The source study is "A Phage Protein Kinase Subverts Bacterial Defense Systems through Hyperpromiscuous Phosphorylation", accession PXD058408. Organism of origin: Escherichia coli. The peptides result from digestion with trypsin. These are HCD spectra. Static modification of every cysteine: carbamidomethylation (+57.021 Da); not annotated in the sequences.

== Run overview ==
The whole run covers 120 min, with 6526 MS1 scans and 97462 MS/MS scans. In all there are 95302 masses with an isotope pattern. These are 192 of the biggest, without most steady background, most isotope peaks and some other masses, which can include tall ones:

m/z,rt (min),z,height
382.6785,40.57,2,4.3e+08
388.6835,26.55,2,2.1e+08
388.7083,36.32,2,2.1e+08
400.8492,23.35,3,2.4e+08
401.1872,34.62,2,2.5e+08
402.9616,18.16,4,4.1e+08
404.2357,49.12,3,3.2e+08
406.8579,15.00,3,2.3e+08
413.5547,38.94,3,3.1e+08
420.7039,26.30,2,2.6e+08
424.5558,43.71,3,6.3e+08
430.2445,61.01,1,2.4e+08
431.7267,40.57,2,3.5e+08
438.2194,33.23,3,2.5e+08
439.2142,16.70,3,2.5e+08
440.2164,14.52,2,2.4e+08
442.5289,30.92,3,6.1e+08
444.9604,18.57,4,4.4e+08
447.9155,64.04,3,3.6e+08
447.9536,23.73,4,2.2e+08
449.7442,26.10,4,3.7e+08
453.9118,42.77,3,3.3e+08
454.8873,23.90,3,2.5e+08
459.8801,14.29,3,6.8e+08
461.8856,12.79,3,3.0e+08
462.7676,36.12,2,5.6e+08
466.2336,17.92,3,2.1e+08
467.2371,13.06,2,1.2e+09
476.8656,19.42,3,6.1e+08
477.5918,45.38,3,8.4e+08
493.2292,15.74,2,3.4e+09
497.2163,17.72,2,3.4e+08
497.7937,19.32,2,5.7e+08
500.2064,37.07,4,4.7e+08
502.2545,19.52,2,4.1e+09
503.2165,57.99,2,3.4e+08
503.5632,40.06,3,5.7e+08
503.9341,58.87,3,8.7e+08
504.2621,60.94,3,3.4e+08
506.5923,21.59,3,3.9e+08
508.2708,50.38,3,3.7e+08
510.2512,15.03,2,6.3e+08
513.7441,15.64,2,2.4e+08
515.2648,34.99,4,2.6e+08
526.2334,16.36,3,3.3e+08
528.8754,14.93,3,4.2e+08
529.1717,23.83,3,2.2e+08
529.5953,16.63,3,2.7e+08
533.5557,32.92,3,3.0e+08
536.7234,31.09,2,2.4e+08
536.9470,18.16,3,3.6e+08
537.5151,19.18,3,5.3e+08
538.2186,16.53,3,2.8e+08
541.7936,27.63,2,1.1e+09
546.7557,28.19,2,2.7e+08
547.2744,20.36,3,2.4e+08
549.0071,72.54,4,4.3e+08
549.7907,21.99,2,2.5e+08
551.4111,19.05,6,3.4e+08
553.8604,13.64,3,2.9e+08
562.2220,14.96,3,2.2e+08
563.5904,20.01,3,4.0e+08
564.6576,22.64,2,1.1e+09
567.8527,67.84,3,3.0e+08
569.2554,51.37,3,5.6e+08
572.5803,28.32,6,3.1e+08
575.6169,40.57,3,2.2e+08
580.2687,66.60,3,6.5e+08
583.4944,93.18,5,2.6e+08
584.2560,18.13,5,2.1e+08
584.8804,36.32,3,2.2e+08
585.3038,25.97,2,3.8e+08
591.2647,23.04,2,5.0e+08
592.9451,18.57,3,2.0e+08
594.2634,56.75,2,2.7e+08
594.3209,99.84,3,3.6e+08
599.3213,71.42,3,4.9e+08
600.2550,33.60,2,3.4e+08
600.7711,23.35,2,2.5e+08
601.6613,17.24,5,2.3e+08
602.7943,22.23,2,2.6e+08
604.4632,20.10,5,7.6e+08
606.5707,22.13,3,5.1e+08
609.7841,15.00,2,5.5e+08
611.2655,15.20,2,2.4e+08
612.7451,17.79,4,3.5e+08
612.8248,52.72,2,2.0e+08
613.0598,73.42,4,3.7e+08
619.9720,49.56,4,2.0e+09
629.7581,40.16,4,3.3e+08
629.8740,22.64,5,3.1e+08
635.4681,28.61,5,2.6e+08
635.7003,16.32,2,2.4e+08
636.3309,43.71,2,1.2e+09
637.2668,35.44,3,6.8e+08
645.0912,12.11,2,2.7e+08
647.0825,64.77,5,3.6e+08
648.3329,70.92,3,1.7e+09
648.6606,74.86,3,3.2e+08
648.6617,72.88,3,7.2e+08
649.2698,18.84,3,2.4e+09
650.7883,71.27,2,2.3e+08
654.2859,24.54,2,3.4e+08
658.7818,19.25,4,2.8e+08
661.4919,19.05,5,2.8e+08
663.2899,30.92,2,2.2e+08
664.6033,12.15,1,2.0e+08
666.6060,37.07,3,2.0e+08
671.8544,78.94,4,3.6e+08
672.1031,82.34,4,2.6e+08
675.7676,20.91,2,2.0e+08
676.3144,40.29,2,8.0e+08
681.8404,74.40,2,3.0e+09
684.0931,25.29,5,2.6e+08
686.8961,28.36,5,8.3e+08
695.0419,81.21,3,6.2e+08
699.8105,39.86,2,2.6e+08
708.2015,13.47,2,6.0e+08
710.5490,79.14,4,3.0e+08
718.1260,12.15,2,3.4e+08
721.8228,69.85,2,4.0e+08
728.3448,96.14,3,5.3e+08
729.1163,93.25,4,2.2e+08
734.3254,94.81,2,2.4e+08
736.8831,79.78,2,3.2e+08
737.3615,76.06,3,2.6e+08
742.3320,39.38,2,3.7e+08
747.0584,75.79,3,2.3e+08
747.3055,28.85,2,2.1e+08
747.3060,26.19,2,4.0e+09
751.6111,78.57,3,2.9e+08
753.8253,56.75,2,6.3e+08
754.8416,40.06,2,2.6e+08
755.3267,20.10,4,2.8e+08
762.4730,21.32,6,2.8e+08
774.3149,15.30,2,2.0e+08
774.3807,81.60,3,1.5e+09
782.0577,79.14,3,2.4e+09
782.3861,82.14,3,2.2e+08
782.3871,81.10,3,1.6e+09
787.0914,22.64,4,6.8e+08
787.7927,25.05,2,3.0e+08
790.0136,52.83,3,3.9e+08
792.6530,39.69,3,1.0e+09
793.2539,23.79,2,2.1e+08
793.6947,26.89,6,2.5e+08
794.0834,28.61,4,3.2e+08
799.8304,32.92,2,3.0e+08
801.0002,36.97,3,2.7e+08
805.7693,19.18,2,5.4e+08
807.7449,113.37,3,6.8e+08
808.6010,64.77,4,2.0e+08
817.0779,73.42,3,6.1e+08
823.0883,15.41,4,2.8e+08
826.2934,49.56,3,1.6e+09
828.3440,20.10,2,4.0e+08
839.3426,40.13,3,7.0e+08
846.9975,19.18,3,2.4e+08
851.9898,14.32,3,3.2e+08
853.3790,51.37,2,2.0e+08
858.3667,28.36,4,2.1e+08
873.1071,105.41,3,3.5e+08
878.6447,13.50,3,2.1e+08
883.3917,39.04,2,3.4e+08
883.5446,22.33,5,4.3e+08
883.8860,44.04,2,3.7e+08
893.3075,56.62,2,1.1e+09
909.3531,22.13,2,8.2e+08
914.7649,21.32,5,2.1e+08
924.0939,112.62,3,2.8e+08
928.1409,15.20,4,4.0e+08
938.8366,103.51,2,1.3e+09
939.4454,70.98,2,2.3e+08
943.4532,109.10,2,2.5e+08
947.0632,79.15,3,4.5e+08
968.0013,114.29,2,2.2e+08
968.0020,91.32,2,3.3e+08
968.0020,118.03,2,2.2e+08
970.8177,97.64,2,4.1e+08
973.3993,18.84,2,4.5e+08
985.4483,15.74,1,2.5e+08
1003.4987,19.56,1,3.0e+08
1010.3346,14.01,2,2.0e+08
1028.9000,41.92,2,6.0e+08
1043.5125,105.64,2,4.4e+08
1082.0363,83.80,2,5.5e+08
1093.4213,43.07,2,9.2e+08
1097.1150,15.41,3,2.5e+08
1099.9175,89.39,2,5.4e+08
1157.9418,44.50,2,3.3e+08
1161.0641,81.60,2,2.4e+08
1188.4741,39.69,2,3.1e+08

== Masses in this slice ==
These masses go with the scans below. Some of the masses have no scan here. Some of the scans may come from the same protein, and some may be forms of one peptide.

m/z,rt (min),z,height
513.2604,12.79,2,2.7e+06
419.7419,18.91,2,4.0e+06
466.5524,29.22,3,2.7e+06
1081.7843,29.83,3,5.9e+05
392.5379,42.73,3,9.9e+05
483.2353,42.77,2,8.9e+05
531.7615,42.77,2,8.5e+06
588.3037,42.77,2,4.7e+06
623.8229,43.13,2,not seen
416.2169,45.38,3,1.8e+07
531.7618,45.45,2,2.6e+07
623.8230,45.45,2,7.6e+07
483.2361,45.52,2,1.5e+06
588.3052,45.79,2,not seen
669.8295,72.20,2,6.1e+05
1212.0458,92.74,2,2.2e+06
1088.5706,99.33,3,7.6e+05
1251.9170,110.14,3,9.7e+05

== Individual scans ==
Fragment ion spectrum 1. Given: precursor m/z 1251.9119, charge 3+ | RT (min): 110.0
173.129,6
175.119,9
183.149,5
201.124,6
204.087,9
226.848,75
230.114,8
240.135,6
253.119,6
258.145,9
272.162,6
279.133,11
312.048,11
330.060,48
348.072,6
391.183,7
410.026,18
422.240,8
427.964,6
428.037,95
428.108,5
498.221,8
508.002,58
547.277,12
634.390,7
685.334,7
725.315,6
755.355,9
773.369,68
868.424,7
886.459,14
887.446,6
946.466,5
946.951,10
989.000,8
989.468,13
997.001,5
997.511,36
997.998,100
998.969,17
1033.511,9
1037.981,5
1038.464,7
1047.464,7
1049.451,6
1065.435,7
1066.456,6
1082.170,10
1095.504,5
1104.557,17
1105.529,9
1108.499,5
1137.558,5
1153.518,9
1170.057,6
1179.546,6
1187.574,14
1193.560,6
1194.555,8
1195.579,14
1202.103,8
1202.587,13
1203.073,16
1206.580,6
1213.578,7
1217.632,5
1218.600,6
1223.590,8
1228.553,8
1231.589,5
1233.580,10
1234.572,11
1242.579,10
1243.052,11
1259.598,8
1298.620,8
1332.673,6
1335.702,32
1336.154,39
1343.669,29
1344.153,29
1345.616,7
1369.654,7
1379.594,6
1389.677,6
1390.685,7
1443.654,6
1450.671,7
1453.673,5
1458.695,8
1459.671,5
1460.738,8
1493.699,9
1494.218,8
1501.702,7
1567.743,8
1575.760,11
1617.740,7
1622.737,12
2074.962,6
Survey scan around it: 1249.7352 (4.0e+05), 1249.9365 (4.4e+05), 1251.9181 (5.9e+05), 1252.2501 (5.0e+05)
Best candidate: unassigned

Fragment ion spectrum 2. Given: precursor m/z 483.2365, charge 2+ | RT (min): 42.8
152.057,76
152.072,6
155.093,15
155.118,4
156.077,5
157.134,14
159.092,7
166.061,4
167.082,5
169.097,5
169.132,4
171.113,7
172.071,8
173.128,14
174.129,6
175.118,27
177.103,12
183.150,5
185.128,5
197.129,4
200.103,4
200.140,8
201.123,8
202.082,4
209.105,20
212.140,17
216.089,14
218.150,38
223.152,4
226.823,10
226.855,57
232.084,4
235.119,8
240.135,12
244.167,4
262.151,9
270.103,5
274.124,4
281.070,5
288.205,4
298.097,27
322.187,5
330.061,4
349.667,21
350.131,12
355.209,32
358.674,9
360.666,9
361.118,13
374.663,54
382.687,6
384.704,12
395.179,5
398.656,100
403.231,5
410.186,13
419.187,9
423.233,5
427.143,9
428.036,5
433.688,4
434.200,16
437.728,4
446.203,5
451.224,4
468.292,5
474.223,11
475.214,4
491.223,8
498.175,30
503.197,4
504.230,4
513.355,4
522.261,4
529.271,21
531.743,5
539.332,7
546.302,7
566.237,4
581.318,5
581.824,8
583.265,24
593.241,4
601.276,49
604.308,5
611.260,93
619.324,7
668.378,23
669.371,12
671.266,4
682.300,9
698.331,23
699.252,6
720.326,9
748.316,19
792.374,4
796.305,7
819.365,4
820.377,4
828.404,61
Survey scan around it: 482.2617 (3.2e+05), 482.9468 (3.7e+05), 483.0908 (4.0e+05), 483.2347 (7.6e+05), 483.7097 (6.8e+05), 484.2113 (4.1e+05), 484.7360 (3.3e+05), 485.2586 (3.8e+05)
Best candidate: HCEAIHAK (confidence 99%)
Protein: PTS system galactitol-specific EIIA component (gatA, P69814)
Peak identities:
200.140 → y2-H2O
201.123 → y2-NH3
218.150 → y2
270.103 → a2
298.097 → b2
322.187 → AIH internal
355.209 → y3
361.118 → CEA internal
374.663 → b6^2
410.186 → b7^2
427.143 → b3
468.292 → y4
474.223 → precursor-H2O^2
498.175 → b4
539.332 → y5
583.265 → a5
593.241 → b5-H2O
611.260 → b5
668.378 → y6
720.326 → a6
748.316 → b6
819.365 → b7
828.404 → y7

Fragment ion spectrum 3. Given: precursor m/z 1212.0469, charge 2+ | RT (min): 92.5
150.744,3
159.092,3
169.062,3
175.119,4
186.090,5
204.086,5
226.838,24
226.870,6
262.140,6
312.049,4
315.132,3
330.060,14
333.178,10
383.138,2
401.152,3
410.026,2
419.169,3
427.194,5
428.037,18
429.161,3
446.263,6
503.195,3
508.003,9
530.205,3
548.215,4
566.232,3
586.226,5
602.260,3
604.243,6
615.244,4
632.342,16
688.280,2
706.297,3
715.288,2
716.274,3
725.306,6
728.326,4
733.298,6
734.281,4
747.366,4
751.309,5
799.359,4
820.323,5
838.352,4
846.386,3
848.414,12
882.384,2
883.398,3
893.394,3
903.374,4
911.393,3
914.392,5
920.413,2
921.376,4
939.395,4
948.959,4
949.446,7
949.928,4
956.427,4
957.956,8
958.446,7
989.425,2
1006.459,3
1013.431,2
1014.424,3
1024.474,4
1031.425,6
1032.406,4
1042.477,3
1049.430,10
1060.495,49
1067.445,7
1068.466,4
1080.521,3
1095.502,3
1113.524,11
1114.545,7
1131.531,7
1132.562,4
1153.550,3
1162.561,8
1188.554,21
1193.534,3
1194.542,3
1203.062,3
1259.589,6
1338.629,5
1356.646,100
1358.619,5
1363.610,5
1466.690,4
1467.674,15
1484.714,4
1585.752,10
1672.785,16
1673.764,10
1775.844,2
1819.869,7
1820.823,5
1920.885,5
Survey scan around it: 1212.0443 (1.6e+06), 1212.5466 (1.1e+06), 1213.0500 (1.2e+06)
Best candidate: GQEGMTFSTQPAGAPDTDWLADK (confidence 99%)
Protein: Toxin-antitoxin biofilm protein TabA (tabA, P0AF96)
Peak identities:
159.092 → Imm-W
169.062 → b2-NH3
186.090 → b2
262.140 → y2
315.132 → b3
333.178 → y3
429.161 → PDTD internal
446.263 → y4
503.195 → b5
586.226 → b6-H2O
604.243 → b6
615.244 → PDTDW internal
632.342 → y5
728.326 → PDTDWL internal
733.298 → b7-H2O
734.281 → b7-NH3
747.366 → y6
751.309 → b7
820.323 → b8-H2O
838.352 → b8
848.414 → y7
911.393 → a9
921.376 → b9-H2O
939.395 → b9
1042.477 → y9-H2O
1049.430 → b10-H2O
1060.495 → y9
1067.445 → b10
1113.524 → y10-H2O
1131.531 → y10
1188.554 → y11
1203.062 → precursor-H2O^2
1259.589 → y12
1338.629 → y13-H2O
1356.646 → y13
1363.610 → b14
1466.690 → y14-H2O
1467.674 → y14-NH3
1484.714 → y14
1585.752 → y15
1672.785 → y16
1819.869 → y17
1920.885 → y18

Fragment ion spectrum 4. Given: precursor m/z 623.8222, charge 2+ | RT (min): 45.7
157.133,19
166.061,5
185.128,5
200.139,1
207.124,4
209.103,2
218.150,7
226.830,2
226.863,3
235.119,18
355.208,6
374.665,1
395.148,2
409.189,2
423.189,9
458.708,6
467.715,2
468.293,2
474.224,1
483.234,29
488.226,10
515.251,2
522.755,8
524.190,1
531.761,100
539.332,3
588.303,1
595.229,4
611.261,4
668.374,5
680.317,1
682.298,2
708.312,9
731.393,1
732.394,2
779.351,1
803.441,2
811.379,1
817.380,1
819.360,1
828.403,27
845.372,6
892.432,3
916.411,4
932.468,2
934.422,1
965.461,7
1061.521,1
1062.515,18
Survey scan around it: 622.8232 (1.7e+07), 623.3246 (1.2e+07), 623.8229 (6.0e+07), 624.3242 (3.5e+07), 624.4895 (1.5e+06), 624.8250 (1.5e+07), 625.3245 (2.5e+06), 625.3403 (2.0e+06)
Against scan 2, the neutral mass is about 281.17 Da heavier. The peaks in common include scan 2's y2, y3, y4, y5, y6 and y7. Moved by the same mass, divided by the ion's charge: scan 2's b3 to 708.312 (b6 here), b4 to 779.351 (b7 here), b5 to 892.432 (b8 here), b6^2 to 515.251 (b9^2 here).
Best candidate: AIPHCEAIHAK (confidence 99%)
Protein: PTS system galactitol-specific EIIA component (gatA, P69814)
Peak identities:
157.133 → a2
185.128 → b2
200.139 → y2-H2O
207.124 → PH-CO internal
209.103 → HA internal
218.150 → y2
235.119 → PH internal
355.208 → y3
395.148 → PHC internal
468.293 → y4
483.234 → y8^2
515.251 → b9^2
522.755 → y9-H2O^2
524.190 → PHCE internal
531.761 → y9^2
539.332 → y5
588.303 → y10^2
595.229 → PHCEA internal
668.374 → y6
680.317 → a6
708.312 → b6
779.351 → b7
811.379 → y7-NH3
828.403 → y7
892.432 → b8
965.461 → y8
1062.515 → y9

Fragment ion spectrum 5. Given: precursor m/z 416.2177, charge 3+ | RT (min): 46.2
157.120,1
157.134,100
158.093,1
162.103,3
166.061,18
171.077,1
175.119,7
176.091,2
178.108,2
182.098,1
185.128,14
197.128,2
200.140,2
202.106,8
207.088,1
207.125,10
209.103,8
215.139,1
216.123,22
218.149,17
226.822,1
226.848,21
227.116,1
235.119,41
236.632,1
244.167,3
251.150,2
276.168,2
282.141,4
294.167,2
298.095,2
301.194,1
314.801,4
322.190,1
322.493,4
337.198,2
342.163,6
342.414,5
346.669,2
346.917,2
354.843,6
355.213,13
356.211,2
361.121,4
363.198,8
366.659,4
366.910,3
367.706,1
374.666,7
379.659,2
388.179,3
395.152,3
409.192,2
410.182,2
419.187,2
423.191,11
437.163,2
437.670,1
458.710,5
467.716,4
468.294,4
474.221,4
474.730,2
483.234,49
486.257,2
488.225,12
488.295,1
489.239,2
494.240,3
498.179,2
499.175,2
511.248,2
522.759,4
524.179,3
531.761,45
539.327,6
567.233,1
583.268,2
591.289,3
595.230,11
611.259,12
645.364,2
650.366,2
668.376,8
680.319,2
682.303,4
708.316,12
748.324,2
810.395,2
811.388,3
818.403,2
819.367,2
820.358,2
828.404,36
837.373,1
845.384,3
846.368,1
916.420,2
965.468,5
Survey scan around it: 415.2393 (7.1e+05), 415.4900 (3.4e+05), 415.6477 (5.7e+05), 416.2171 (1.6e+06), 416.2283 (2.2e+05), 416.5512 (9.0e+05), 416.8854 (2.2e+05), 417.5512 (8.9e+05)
Same neutral mass as scan 4, at another charge. The peaks in common include scan 4's y3, y4, y5, y6, y7, y8, y8^2 and y9^2.
Best candidate: AIPHCEAIHAK (confidence 99%)
Protein: PTS system galactitol-specific EIIA component (gatA, P69814)
Peak identities:
157.134 → a2
178.108 → y3^2
185.128 → b2
200.140 → y2-H2O
207.125 → PH-CO internal
209.103 → HA internal
218.149 → y2
235.119 → PH internal
251.150 → IH internal
298.095 → HC internal
322.190 → AIH internal
322.493 → y8^3
337.198 → y3-H2O
354.843 → y9^3
355.213 → y3
361.121 → CEA internal
395.152 → PHC internal
468.294 → y4
474.221 → y8-H2O^2
474.730 → y8-NH3^2
483.234 → y8^2
498.179 → HCEA internal
522.759 → y9-H2O^2
531.761 → y9^2
539.327 → y5
595.230 → PHCEA internal
650.366 → y6-H2O
668.376 → y6
680.319 → a6
708.316 → b6
810.395 → y7-H2O
811.388 → y7-NH3
828.404 → y7
965.468 → y8

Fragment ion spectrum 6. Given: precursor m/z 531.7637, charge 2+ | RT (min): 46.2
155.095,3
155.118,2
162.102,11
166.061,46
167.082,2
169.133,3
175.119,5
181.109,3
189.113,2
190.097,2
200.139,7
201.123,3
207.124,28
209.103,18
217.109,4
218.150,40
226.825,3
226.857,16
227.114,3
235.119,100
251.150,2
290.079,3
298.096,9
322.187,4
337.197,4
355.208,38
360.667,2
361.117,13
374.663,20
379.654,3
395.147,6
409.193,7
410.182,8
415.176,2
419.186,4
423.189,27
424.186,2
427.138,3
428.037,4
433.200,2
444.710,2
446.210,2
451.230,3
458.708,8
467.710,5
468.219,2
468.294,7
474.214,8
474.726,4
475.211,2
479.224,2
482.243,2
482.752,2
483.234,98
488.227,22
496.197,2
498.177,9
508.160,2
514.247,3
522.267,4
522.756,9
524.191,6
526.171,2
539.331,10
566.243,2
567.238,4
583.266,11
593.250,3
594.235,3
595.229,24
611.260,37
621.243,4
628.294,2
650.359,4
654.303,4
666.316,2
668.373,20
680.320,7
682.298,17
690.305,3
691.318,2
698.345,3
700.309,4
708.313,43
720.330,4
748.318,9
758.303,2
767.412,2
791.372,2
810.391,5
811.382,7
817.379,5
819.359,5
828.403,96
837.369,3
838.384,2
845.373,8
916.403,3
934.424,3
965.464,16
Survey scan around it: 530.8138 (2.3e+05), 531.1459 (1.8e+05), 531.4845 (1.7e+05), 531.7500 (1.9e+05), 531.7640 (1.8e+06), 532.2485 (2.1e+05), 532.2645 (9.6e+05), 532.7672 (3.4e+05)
Compared with scan 2, the neutral mass is about 97.05 Da heavier. Recurring here: that scan's y2, y3, y4, y5, y6 and y7. Shifted by that mass: that scan's b2 to 395.147 (b3 here), b3 to 524.191 (b4 here), b4 to 595.229 (b5 here), b5 to 708.313 (b6 here), b6 to 845.373 (b7 here).
Best candidate: PHCEAIHAK (confidence 99%)
Protein: PTS system galactitol-specific EIIA component (gatA, P69814)
Peak identities:
181.109 → HA-CO internal
200.139 → y2-H2O
201.123 → y2-NH3
207.124 → a2
209.103 → HA internal
217.109 → b2-H2O
218.150 → y2
235.119 → b2
251.150 → IH internal
290.079 → CE internal
298.096 → HC internal
322.187 → AIH internal
337.197 → y3-H2O
355.208 → y3
361.117 → CEA internal
395.147 → b3
423.189 → b7^2
427.138 → HCE internal
451.230 → EAIH internal
458.708 → b8^2
468.294 → y4
474.726 → y8-NH3^2
483.234 → y8^2
496.197 → a4
498.177 → HCEA internal
522.756 → precursor-H2O^2
524.191 → b4
539.331 → y5
567.238 → a5
595.229 → b5
650.359 → y6-H2O
668.373 → y6
680.320 → a6
690.305 → b6-H2O
708.313 → b6
810.391 → y7-H2O
811.382 → y7-NH3
817.379 → a7
828.403 → y7
845.373 → b7
916.403 → b8
965.464 → y8

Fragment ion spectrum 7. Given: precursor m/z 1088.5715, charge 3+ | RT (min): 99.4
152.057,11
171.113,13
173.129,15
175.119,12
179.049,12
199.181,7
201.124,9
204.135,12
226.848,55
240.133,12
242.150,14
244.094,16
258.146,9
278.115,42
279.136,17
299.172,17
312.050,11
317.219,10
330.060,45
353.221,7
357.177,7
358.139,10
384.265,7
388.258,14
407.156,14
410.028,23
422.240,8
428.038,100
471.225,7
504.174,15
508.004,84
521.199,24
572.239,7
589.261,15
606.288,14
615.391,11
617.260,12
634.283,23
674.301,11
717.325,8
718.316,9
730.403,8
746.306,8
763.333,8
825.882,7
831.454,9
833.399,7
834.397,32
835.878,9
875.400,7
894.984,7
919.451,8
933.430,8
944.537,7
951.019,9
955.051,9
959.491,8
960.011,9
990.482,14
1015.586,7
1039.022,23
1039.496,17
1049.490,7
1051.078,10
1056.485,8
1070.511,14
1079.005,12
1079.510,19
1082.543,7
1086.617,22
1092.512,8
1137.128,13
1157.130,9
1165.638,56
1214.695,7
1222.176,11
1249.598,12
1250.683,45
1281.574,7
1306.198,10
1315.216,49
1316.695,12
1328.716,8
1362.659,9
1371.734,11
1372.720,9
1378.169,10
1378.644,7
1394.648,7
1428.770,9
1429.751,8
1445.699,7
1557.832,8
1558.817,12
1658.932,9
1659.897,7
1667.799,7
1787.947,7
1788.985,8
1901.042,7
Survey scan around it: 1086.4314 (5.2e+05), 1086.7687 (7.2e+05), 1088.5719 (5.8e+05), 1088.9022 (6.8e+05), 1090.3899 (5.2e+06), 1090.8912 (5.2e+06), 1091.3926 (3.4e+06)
Best candidate: YNENIEGLGTATVIETTQNKAALTDQVALGK with an M+1 precursor (confidence 99%)
Peak identities:
204.135 → y2
242.150 → ALG internal
278.115 → b2
299.172 → QVA internal
317.219 → y3
357.177 → ENI internal
358.139 → NEN internal
388.258 → y4
407.156 → b3
504.174 → b4-NH3
521.199 → b4
606.288 → a5
615.391 → y6
617.260 → b5-NH3
634.283 → b5
730.403 → y7
746.306 → b6-NH3
763.333 → b6
831.454 → y8
933.430 → b8
944.537 → y9
951.019 → y18^2
1015.586 → y10
1051.078 → y20^2
1082.543 → precursor-NH3^3
1086.617 → y11
1137.128 → y22^2
1157.130 → y23-NH3^2
1165.638 → y23^2
1214.695 → y12
1222.176 → y24^2
1250.683 → y25^2
1306.198 → y26-H2O^2
1315.216 → y26^2
1362.659 → b13
1371.734 → y27^2
1428.770 → y28^2
1557.832 → y15
1558.817 → b30^2
1658.932 → y16
1787.947 → y17
1901.042 → y18

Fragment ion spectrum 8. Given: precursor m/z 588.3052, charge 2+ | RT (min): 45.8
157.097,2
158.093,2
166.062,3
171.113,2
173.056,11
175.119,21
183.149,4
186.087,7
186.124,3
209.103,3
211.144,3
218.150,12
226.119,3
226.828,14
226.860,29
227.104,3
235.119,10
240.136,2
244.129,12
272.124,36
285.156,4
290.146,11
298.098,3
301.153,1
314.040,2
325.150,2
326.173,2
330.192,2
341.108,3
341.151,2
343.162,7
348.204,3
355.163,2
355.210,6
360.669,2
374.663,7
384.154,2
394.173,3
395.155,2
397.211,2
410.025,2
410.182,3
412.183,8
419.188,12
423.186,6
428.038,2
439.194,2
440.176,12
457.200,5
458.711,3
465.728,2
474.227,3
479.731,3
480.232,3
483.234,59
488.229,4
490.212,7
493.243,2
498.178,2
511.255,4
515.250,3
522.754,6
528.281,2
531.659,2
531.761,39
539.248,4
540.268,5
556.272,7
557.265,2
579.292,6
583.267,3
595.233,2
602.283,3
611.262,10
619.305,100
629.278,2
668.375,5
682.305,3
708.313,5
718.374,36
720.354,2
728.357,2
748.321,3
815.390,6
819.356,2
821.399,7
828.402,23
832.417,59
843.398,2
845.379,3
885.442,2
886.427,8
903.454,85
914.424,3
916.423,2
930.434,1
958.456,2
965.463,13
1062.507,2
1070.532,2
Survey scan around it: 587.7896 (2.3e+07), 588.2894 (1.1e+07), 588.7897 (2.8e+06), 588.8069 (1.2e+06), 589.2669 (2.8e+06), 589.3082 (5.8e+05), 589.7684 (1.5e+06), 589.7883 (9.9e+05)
Against scan 4, the neutral mass is about 71.03 Da lighter. Recurring here: that scan's y2, y3, y6, y7, y8, y8^2, y9 and y9^2. Shifted by that mass, divided by the ion's charge: scan 4's b7 to 708.313 (b6 here), b8 to 821.399 (b7 here), b9^2 to 479.731 (b8^2 here).
Best candidate: IPHCEAIHAK (confidence 99%)
Protein: PTS system galactitol-specific EIIA component (gatA, P69814)
Peak identities:
183.149 → a2
211.144 → b2
218.150 → y2
326.173 → y6-NH3^2
330.192 → b3-H2O
348.204 → b3
355.210 → y3
474.227 → y8-H2O^2
479.731 → b8^2
480.232 → b8^2 M+1
483.234 → y8^2
498.178 → HCEA internal
515.250 → b9^2
522.754 → y9-H2O^2
531.761 → y9^2
579.292 → precursor-H2O^2
595.233 → PHCEA internal
668.375 → y6
708.313 → b6
821.399 → b7
828.402 → y7
958.456 → b8
965.463 → y8
1062.507 → y9

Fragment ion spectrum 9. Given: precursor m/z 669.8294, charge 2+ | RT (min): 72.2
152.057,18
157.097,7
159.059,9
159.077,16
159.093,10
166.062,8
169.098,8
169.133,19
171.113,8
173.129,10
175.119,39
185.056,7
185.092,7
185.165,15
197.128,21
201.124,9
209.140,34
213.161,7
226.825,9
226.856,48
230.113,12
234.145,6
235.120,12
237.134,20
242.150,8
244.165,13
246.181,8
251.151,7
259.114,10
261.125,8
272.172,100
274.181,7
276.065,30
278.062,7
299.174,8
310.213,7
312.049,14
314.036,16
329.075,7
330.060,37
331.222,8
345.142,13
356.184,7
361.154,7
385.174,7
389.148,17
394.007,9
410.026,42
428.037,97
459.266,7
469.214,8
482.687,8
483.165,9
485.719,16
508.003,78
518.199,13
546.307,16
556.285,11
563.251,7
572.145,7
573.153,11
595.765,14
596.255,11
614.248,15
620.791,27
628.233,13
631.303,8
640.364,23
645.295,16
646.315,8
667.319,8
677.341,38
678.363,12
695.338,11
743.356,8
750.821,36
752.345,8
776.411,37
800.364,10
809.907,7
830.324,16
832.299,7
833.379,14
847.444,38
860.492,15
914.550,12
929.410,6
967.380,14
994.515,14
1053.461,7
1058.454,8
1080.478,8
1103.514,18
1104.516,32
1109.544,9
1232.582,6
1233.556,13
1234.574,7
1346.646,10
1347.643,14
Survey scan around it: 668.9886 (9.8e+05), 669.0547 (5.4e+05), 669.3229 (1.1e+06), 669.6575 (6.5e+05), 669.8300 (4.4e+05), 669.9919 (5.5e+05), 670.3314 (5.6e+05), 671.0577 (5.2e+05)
Best candidate: TGADFAVMSGGGIR (confidence 99%)
Protein: Protein UshA (ushA, P07024)
Peak identities:
159.077 → b2
175.119 → y1
230.113 → b3
345.142 → b4
459.266 → y5
546.307 → y6
563.251 → b6
677.341 → y7
776.411 → y8
847.444 → y9
994.515 → y10
1109.544 → y11

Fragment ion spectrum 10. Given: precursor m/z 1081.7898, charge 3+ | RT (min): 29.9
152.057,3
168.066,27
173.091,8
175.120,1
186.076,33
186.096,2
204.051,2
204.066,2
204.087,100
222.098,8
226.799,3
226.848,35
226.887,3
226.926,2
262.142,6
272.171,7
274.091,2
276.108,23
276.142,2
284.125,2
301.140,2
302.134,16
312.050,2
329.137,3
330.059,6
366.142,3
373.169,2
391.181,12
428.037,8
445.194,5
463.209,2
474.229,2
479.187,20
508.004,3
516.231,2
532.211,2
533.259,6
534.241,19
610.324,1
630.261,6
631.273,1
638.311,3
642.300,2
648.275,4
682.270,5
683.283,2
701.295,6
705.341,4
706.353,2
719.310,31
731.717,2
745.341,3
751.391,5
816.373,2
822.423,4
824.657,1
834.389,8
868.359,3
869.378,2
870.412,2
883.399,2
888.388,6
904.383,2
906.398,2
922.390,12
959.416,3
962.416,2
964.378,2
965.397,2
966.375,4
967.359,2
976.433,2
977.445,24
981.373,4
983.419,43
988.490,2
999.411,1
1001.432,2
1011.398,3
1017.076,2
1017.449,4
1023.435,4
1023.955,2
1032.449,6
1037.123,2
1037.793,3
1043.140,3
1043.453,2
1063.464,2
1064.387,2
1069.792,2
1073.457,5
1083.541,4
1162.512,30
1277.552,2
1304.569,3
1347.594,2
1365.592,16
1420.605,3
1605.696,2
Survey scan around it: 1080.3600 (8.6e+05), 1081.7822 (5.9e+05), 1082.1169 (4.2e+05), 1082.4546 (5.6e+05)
Best candidate: no confident match

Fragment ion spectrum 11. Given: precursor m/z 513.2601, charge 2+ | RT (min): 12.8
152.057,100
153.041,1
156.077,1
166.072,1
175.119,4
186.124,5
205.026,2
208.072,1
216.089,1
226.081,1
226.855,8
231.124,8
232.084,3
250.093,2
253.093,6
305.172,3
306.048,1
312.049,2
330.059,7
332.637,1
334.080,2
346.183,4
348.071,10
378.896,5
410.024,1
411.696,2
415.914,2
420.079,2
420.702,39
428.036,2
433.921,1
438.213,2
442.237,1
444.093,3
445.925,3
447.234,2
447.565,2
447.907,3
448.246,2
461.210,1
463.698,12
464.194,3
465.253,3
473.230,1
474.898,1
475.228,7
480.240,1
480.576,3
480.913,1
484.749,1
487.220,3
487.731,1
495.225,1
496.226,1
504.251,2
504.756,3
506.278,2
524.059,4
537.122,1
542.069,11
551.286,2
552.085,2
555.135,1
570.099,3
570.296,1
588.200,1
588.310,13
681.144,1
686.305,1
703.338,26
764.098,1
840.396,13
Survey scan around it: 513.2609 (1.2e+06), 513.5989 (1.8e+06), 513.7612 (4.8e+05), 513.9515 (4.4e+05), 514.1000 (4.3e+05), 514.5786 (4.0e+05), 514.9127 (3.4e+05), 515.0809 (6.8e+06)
Best candidate: GKHDIEGNR (confidence 99%)
Protein: Toxin-antitoxin biofilm protein TabA (tabA, P0AF96)
Peak identities:
175.119 → y1
186.124 → b2
305.172 → b3-H2O
346.183 → y3
411.696 → y7-H2O^2
420.702 → y7^2
438.213 → b4
475.228 → y4
484.749 → y8^2
504.251 → precursor-H2O^2
551.286 → b5
570.296 → y5-H2O
588.310 → y5
686.305 → y6-NH3
703.338 → y6
840.396 → y7

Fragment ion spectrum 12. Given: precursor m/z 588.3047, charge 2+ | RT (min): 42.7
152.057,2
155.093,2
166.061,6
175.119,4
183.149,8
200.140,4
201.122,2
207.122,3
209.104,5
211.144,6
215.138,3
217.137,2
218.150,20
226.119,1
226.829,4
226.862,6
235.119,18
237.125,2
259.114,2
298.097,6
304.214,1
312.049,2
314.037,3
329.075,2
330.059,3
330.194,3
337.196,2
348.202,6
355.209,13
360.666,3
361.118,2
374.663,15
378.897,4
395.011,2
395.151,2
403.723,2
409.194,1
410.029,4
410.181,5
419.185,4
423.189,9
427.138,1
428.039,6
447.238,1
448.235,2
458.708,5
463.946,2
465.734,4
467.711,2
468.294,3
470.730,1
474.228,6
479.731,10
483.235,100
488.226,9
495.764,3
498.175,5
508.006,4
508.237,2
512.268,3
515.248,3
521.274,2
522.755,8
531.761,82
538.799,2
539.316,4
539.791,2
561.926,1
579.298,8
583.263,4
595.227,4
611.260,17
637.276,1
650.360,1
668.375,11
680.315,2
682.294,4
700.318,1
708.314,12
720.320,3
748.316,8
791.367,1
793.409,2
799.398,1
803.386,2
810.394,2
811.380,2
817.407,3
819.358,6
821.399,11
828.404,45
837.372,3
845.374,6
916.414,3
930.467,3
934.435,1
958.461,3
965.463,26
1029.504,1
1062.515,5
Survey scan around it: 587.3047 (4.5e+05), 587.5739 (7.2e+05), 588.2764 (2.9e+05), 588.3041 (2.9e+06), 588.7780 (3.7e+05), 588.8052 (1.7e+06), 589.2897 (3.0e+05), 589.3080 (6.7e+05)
Same precursor as scan 8, but 3 min earlier. Shared peaks include scan 8's y2, y3, y6, y7, y8, y8^2, y9 and y9^2.
Best candidate: IPHCEAIHAK (confidence 99%)
Protein: PTS system galactitol-specific EIIA component (gatA, P69814)
Peak identities:
183.149 → a2
200.140 → y2-H2O
201.122 → y2-NH3
207.122 → PH-CO internal
209.104 → HA internal
211.144 → b2
218.150 → y2
235.119 → PH internal
298.097 → HC internal
330.194 → b3-H2O
337.196 → y3-H2O
348.202 → b3
355.209 → y3
361.118 → CEA internal
395.151 → PHC internal
427.138 → HCE internal
468.294 → y4
470.730 → b8-H2O^2
474.228 → y8-H2O^2
479.731 → b8^2
483.235 → y8^2
498.175 → HCEA internal
508.237 → b4
515.248 → b9^2
522.755 → y9-H2O^2
531.761 → y9^2
579.298 → precursor-H2O^2
595.227 → PHCEA internal
637.276 → b5
650.360 → y6-H2O
668.375 → y6
680.315 → a6
708.314 → b6
803.386 → b7-H2O
810.394 → y7-H2O
811.380 → y7-NH3
821.399 → b7
828.404 → y7
930.467 → a8
958.461 → b8
965.463 → y8
1029.504 → b9
1062.515 → y9

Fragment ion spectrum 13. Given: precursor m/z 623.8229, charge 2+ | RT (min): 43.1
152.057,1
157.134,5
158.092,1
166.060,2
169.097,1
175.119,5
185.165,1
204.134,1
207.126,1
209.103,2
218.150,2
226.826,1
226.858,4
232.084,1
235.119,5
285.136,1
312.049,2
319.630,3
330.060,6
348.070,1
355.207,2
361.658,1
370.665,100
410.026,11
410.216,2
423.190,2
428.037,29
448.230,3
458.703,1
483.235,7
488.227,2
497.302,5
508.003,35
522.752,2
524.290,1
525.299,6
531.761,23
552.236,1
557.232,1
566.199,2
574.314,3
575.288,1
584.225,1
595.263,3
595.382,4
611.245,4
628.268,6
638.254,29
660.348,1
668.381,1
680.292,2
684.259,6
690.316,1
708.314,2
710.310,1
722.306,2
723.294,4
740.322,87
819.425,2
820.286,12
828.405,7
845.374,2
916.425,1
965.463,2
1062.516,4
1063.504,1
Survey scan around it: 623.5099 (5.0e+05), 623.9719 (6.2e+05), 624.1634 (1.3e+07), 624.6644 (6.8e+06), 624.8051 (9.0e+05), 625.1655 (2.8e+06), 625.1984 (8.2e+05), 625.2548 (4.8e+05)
Same neutral mass as scan 5, at another charge, but 3 min earlier. Recurring here: that scan's b6, y2, y3, y7, y8, y8^2 and y9^2.
Best candidate: AIPHCEAIHAK (confidence 90%)
Protein: PTS system galactitol-specific EIIA component (gatA, P69814)
Peak identities:
157.134 → a2
218.150 → y2
355.207 → y3
483.235 → y8^2
522.752 → y9-H2O^2
531.761 → y9^2
708.314 → b6
828.405 → y7
965.463 → y8
1062.516 → y9

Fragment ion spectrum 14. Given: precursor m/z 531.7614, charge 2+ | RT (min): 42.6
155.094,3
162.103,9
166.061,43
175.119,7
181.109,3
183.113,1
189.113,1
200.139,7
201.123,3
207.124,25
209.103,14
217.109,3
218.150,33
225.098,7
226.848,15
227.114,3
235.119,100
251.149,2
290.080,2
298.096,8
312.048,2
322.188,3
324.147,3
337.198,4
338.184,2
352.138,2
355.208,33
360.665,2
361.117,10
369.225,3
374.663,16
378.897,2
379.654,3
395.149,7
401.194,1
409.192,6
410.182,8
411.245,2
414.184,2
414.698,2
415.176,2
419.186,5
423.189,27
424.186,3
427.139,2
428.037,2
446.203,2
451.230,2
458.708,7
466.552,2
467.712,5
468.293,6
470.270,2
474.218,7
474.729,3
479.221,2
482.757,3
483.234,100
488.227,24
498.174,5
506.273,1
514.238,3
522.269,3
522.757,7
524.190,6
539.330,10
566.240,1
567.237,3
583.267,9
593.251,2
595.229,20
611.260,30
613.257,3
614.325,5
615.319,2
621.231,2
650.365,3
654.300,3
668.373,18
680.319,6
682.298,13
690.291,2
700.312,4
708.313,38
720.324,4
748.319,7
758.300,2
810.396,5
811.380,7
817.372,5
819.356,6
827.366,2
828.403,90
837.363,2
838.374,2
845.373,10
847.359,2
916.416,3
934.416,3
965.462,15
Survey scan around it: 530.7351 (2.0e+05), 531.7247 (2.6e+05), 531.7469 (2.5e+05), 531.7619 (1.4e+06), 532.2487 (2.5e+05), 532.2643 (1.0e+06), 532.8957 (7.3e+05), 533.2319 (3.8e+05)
The same precursor as scan 6, but 4 min earlier. The peaks in common include scan 6's y2, y3, y4, y5, y6, y7, y8 and y8^2.
Best candidate: PHCEAIHAK (confidence 99%)
Protein: PTS system galactitol-specific EIIA component (gatA, P69814)
Peak identities:
181.109 → HA-CO internal
200.139 → y2-H2O
201.123 → y2-NH3
207.124 → a2
209.103 → HA internal
217.109 → b2-H2O
218.150 → y2
235.119 → b2
251.149 → IH internal
290.080 → CE internal
298.096 → HC internal
322.188 → AIH internal
337.198 → y3-H2O
338.184 → y3-NH3
355.208 → y3
361.117 → CEA internal
395.149 → b3
414.184 → b7-H2O^2
423.189 → b7^2
427.139 → HCE internal
451.230 → EAIH internal
458.708 → b8^2
468.293 → y4
483.234 → y8^2
498.174 → HCEA internal
522.757 → precursor-H2O^2
524.190 → b4
539.330 → y5
567.237 → a5
595.229 → b5
650.365 → y6-H2O
668.373 → y6
680.319 → a6
708.313 → b6
810.396 → y7-H2O
811.380 → y7-NH3
817.372 → a7
827.366 → b7-H2O
828.403 → y7
845.373 → b7
916.416 → b8
965.462 → y8

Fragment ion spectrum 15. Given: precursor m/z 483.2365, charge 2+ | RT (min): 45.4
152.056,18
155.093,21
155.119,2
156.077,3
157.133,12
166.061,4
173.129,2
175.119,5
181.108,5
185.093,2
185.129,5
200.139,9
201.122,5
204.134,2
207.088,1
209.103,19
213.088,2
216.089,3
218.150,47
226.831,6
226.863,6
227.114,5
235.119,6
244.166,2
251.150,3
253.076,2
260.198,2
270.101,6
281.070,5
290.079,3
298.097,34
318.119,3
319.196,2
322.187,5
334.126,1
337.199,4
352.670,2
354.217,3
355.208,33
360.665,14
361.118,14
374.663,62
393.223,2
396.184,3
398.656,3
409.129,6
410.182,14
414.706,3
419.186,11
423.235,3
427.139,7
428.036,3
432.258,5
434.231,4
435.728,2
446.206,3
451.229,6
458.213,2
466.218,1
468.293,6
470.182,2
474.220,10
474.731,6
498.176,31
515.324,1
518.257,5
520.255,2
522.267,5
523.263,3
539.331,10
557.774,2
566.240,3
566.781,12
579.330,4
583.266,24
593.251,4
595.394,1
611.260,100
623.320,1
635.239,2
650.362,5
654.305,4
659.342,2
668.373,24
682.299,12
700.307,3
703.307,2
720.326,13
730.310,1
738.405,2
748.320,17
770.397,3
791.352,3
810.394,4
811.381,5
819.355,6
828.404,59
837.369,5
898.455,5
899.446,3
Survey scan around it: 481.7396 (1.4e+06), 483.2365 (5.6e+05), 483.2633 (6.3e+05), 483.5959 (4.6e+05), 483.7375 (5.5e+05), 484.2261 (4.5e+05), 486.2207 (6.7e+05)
The same precursor as scan 2, but 3 min later. Shared peaks include that scan's b7, b7^2, y2, y3, y4, y5, y6 and y7.
Best candidate: HCEAIHAK (confidence 99%)
Protein: PTS system galactitol-specific EIIA component (gatA, P69814)
Peak identities:
157.133 → AI-CO internal
181.108 → HA-CO internal
185.129 → AI internal
200.139 → y2-H2O
201.122 → y2-NH3
209.103 → HA internal
218.150 → y2
251.150 → IH internal
270.101 → a2
290.079 → CE internal
298.097 → b2
322.187 → AIH internal
337.199 → y3-H2O
355.208 → y3
361.118 → CEA internal
374.663 → b6^2
393.223 → AIHA internal
409.129 → b3-H2O
410.182 → b7^2
414.706 → y7^2
427.139 → b3
451.229 → EAIH internal
468.293 → y4
470.182 → a4
498.176 → b4
539.331 → y5
583.266 → a5
593.251 → b5-H2O
611.260 → b5
650.362 → y6-H2O
668.373 → y6
720.326 → a6
730.310 → b6-H2O
748.320 → b6
810.394 → y7-H2O
811.381 → y7-NH3
819.355 → b7
828.404 → y7

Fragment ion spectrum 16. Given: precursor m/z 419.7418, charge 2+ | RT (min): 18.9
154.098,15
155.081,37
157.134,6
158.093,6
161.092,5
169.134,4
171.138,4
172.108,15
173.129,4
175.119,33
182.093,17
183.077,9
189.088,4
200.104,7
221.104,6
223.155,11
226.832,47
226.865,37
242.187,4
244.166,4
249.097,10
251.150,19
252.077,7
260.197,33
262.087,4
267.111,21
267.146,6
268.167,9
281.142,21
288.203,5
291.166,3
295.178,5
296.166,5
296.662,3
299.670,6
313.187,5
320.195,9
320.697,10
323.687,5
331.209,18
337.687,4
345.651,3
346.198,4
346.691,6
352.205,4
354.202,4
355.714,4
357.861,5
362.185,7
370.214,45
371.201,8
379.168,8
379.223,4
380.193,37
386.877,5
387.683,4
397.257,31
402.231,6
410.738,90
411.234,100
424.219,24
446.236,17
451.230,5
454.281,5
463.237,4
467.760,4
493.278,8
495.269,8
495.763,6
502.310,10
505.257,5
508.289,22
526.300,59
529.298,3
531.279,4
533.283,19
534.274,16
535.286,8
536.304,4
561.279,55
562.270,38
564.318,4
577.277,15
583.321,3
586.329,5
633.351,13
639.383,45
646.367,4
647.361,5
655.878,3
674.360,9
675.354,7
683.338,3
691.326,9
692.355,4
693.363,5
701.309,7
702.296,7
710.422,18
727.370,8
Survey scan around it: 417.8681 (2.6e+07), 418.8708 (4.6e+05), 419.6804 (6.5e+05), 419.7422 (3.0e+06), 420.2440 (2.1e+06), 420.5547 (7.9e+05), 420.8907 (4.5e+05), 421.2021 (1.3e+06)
Best candidate: QAIEHIK (confidence 99%)
Protein: Toxin-antitoxin biofilm protein TabA (tabA, P0AF96)
Peak identities:
172.108 → a2
182.093 → b2-H2O
183.077 → b2-NH3
200.104 → b2
223.155 → HI-CO internal
242.187 → y2-H2O
249.097 → EH-H2O internal
251.150 → HI internal
260.197 → y2
267.111 → EH internal
281.142 → b5-H2O^2
295.178 → b3-H2O
313.187 → b3
320.195 → y5^2
337.687 → b6-H2O^2
346.691 → b6^2
355.714 → y6^2
362.185 → IEH-H2O internal
380.193 → IEH internal
397.257 → y3
410.738 → precursor-H2O^2
411.234 → precursor-NH3^2
424.219 → b4-H2O
451.230 → AIEH internal
493.278 → IEHI internal
508.289 → y4-H2O
526.300 → y4
561.279 → b5-H2O
639.383 → y5
674.360 → b6-H2O
675.354 → b6-NH3
710.422 → y6

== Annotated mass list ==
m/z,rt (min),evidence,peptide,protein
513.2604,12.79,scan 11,GKHDIEGNR,tabA
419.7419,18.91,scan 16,QAIEHIK,tabA
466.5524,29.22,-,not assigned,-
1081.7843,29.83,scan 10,not assigned,-
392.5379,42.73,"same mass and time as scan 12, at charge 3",IPHCEAIHAK,gatA
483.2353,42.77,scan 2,HCEAIHAK,gatA
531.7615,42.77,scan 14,PHCEAIHAK,gatA
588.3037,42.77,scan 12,IPHCEAIHAK,gatA
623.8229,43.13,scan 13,AIPHCEAIHAK,gatA
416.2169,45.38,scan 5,AIPHCEAIHAK,gatA
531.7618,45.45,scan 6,PHCEAIHAK,gatA
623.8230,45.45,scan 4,AIPHCEAIHAK,gatA
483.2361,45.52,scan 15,HCEAIHAK,gatA
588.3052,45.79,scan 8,IPHCEAIHAK,gatA
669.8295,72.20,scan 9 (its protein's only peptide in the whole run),TGADFAVMSGGGIR,ushA (rests on one peptide)
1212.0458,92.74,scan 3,GQEGMTFSTQPAGAPDTDWLADK,tabA
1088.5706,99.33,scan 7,YNENIEGLGTATVIETTQNKAALTDQVALGK with an M+1 precursor,-
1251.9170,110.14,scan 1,not assigned,-

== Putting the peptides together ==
- Scans 2, 4, 5, 6, 8, 12, 13, 14 and 15: 4 peptides of PTS system galactitol-specific EIIA component (gatA, P69814). These scans cover residues 59-69 of its 150 residues.
- Scans 3, 11 and 16: 3 peptides of Toxin-antitoxin biofilm protein TabA (tabA, P0AF96). These scans cover residues 19-25, 35-43 and 76-98 of its 150 residues.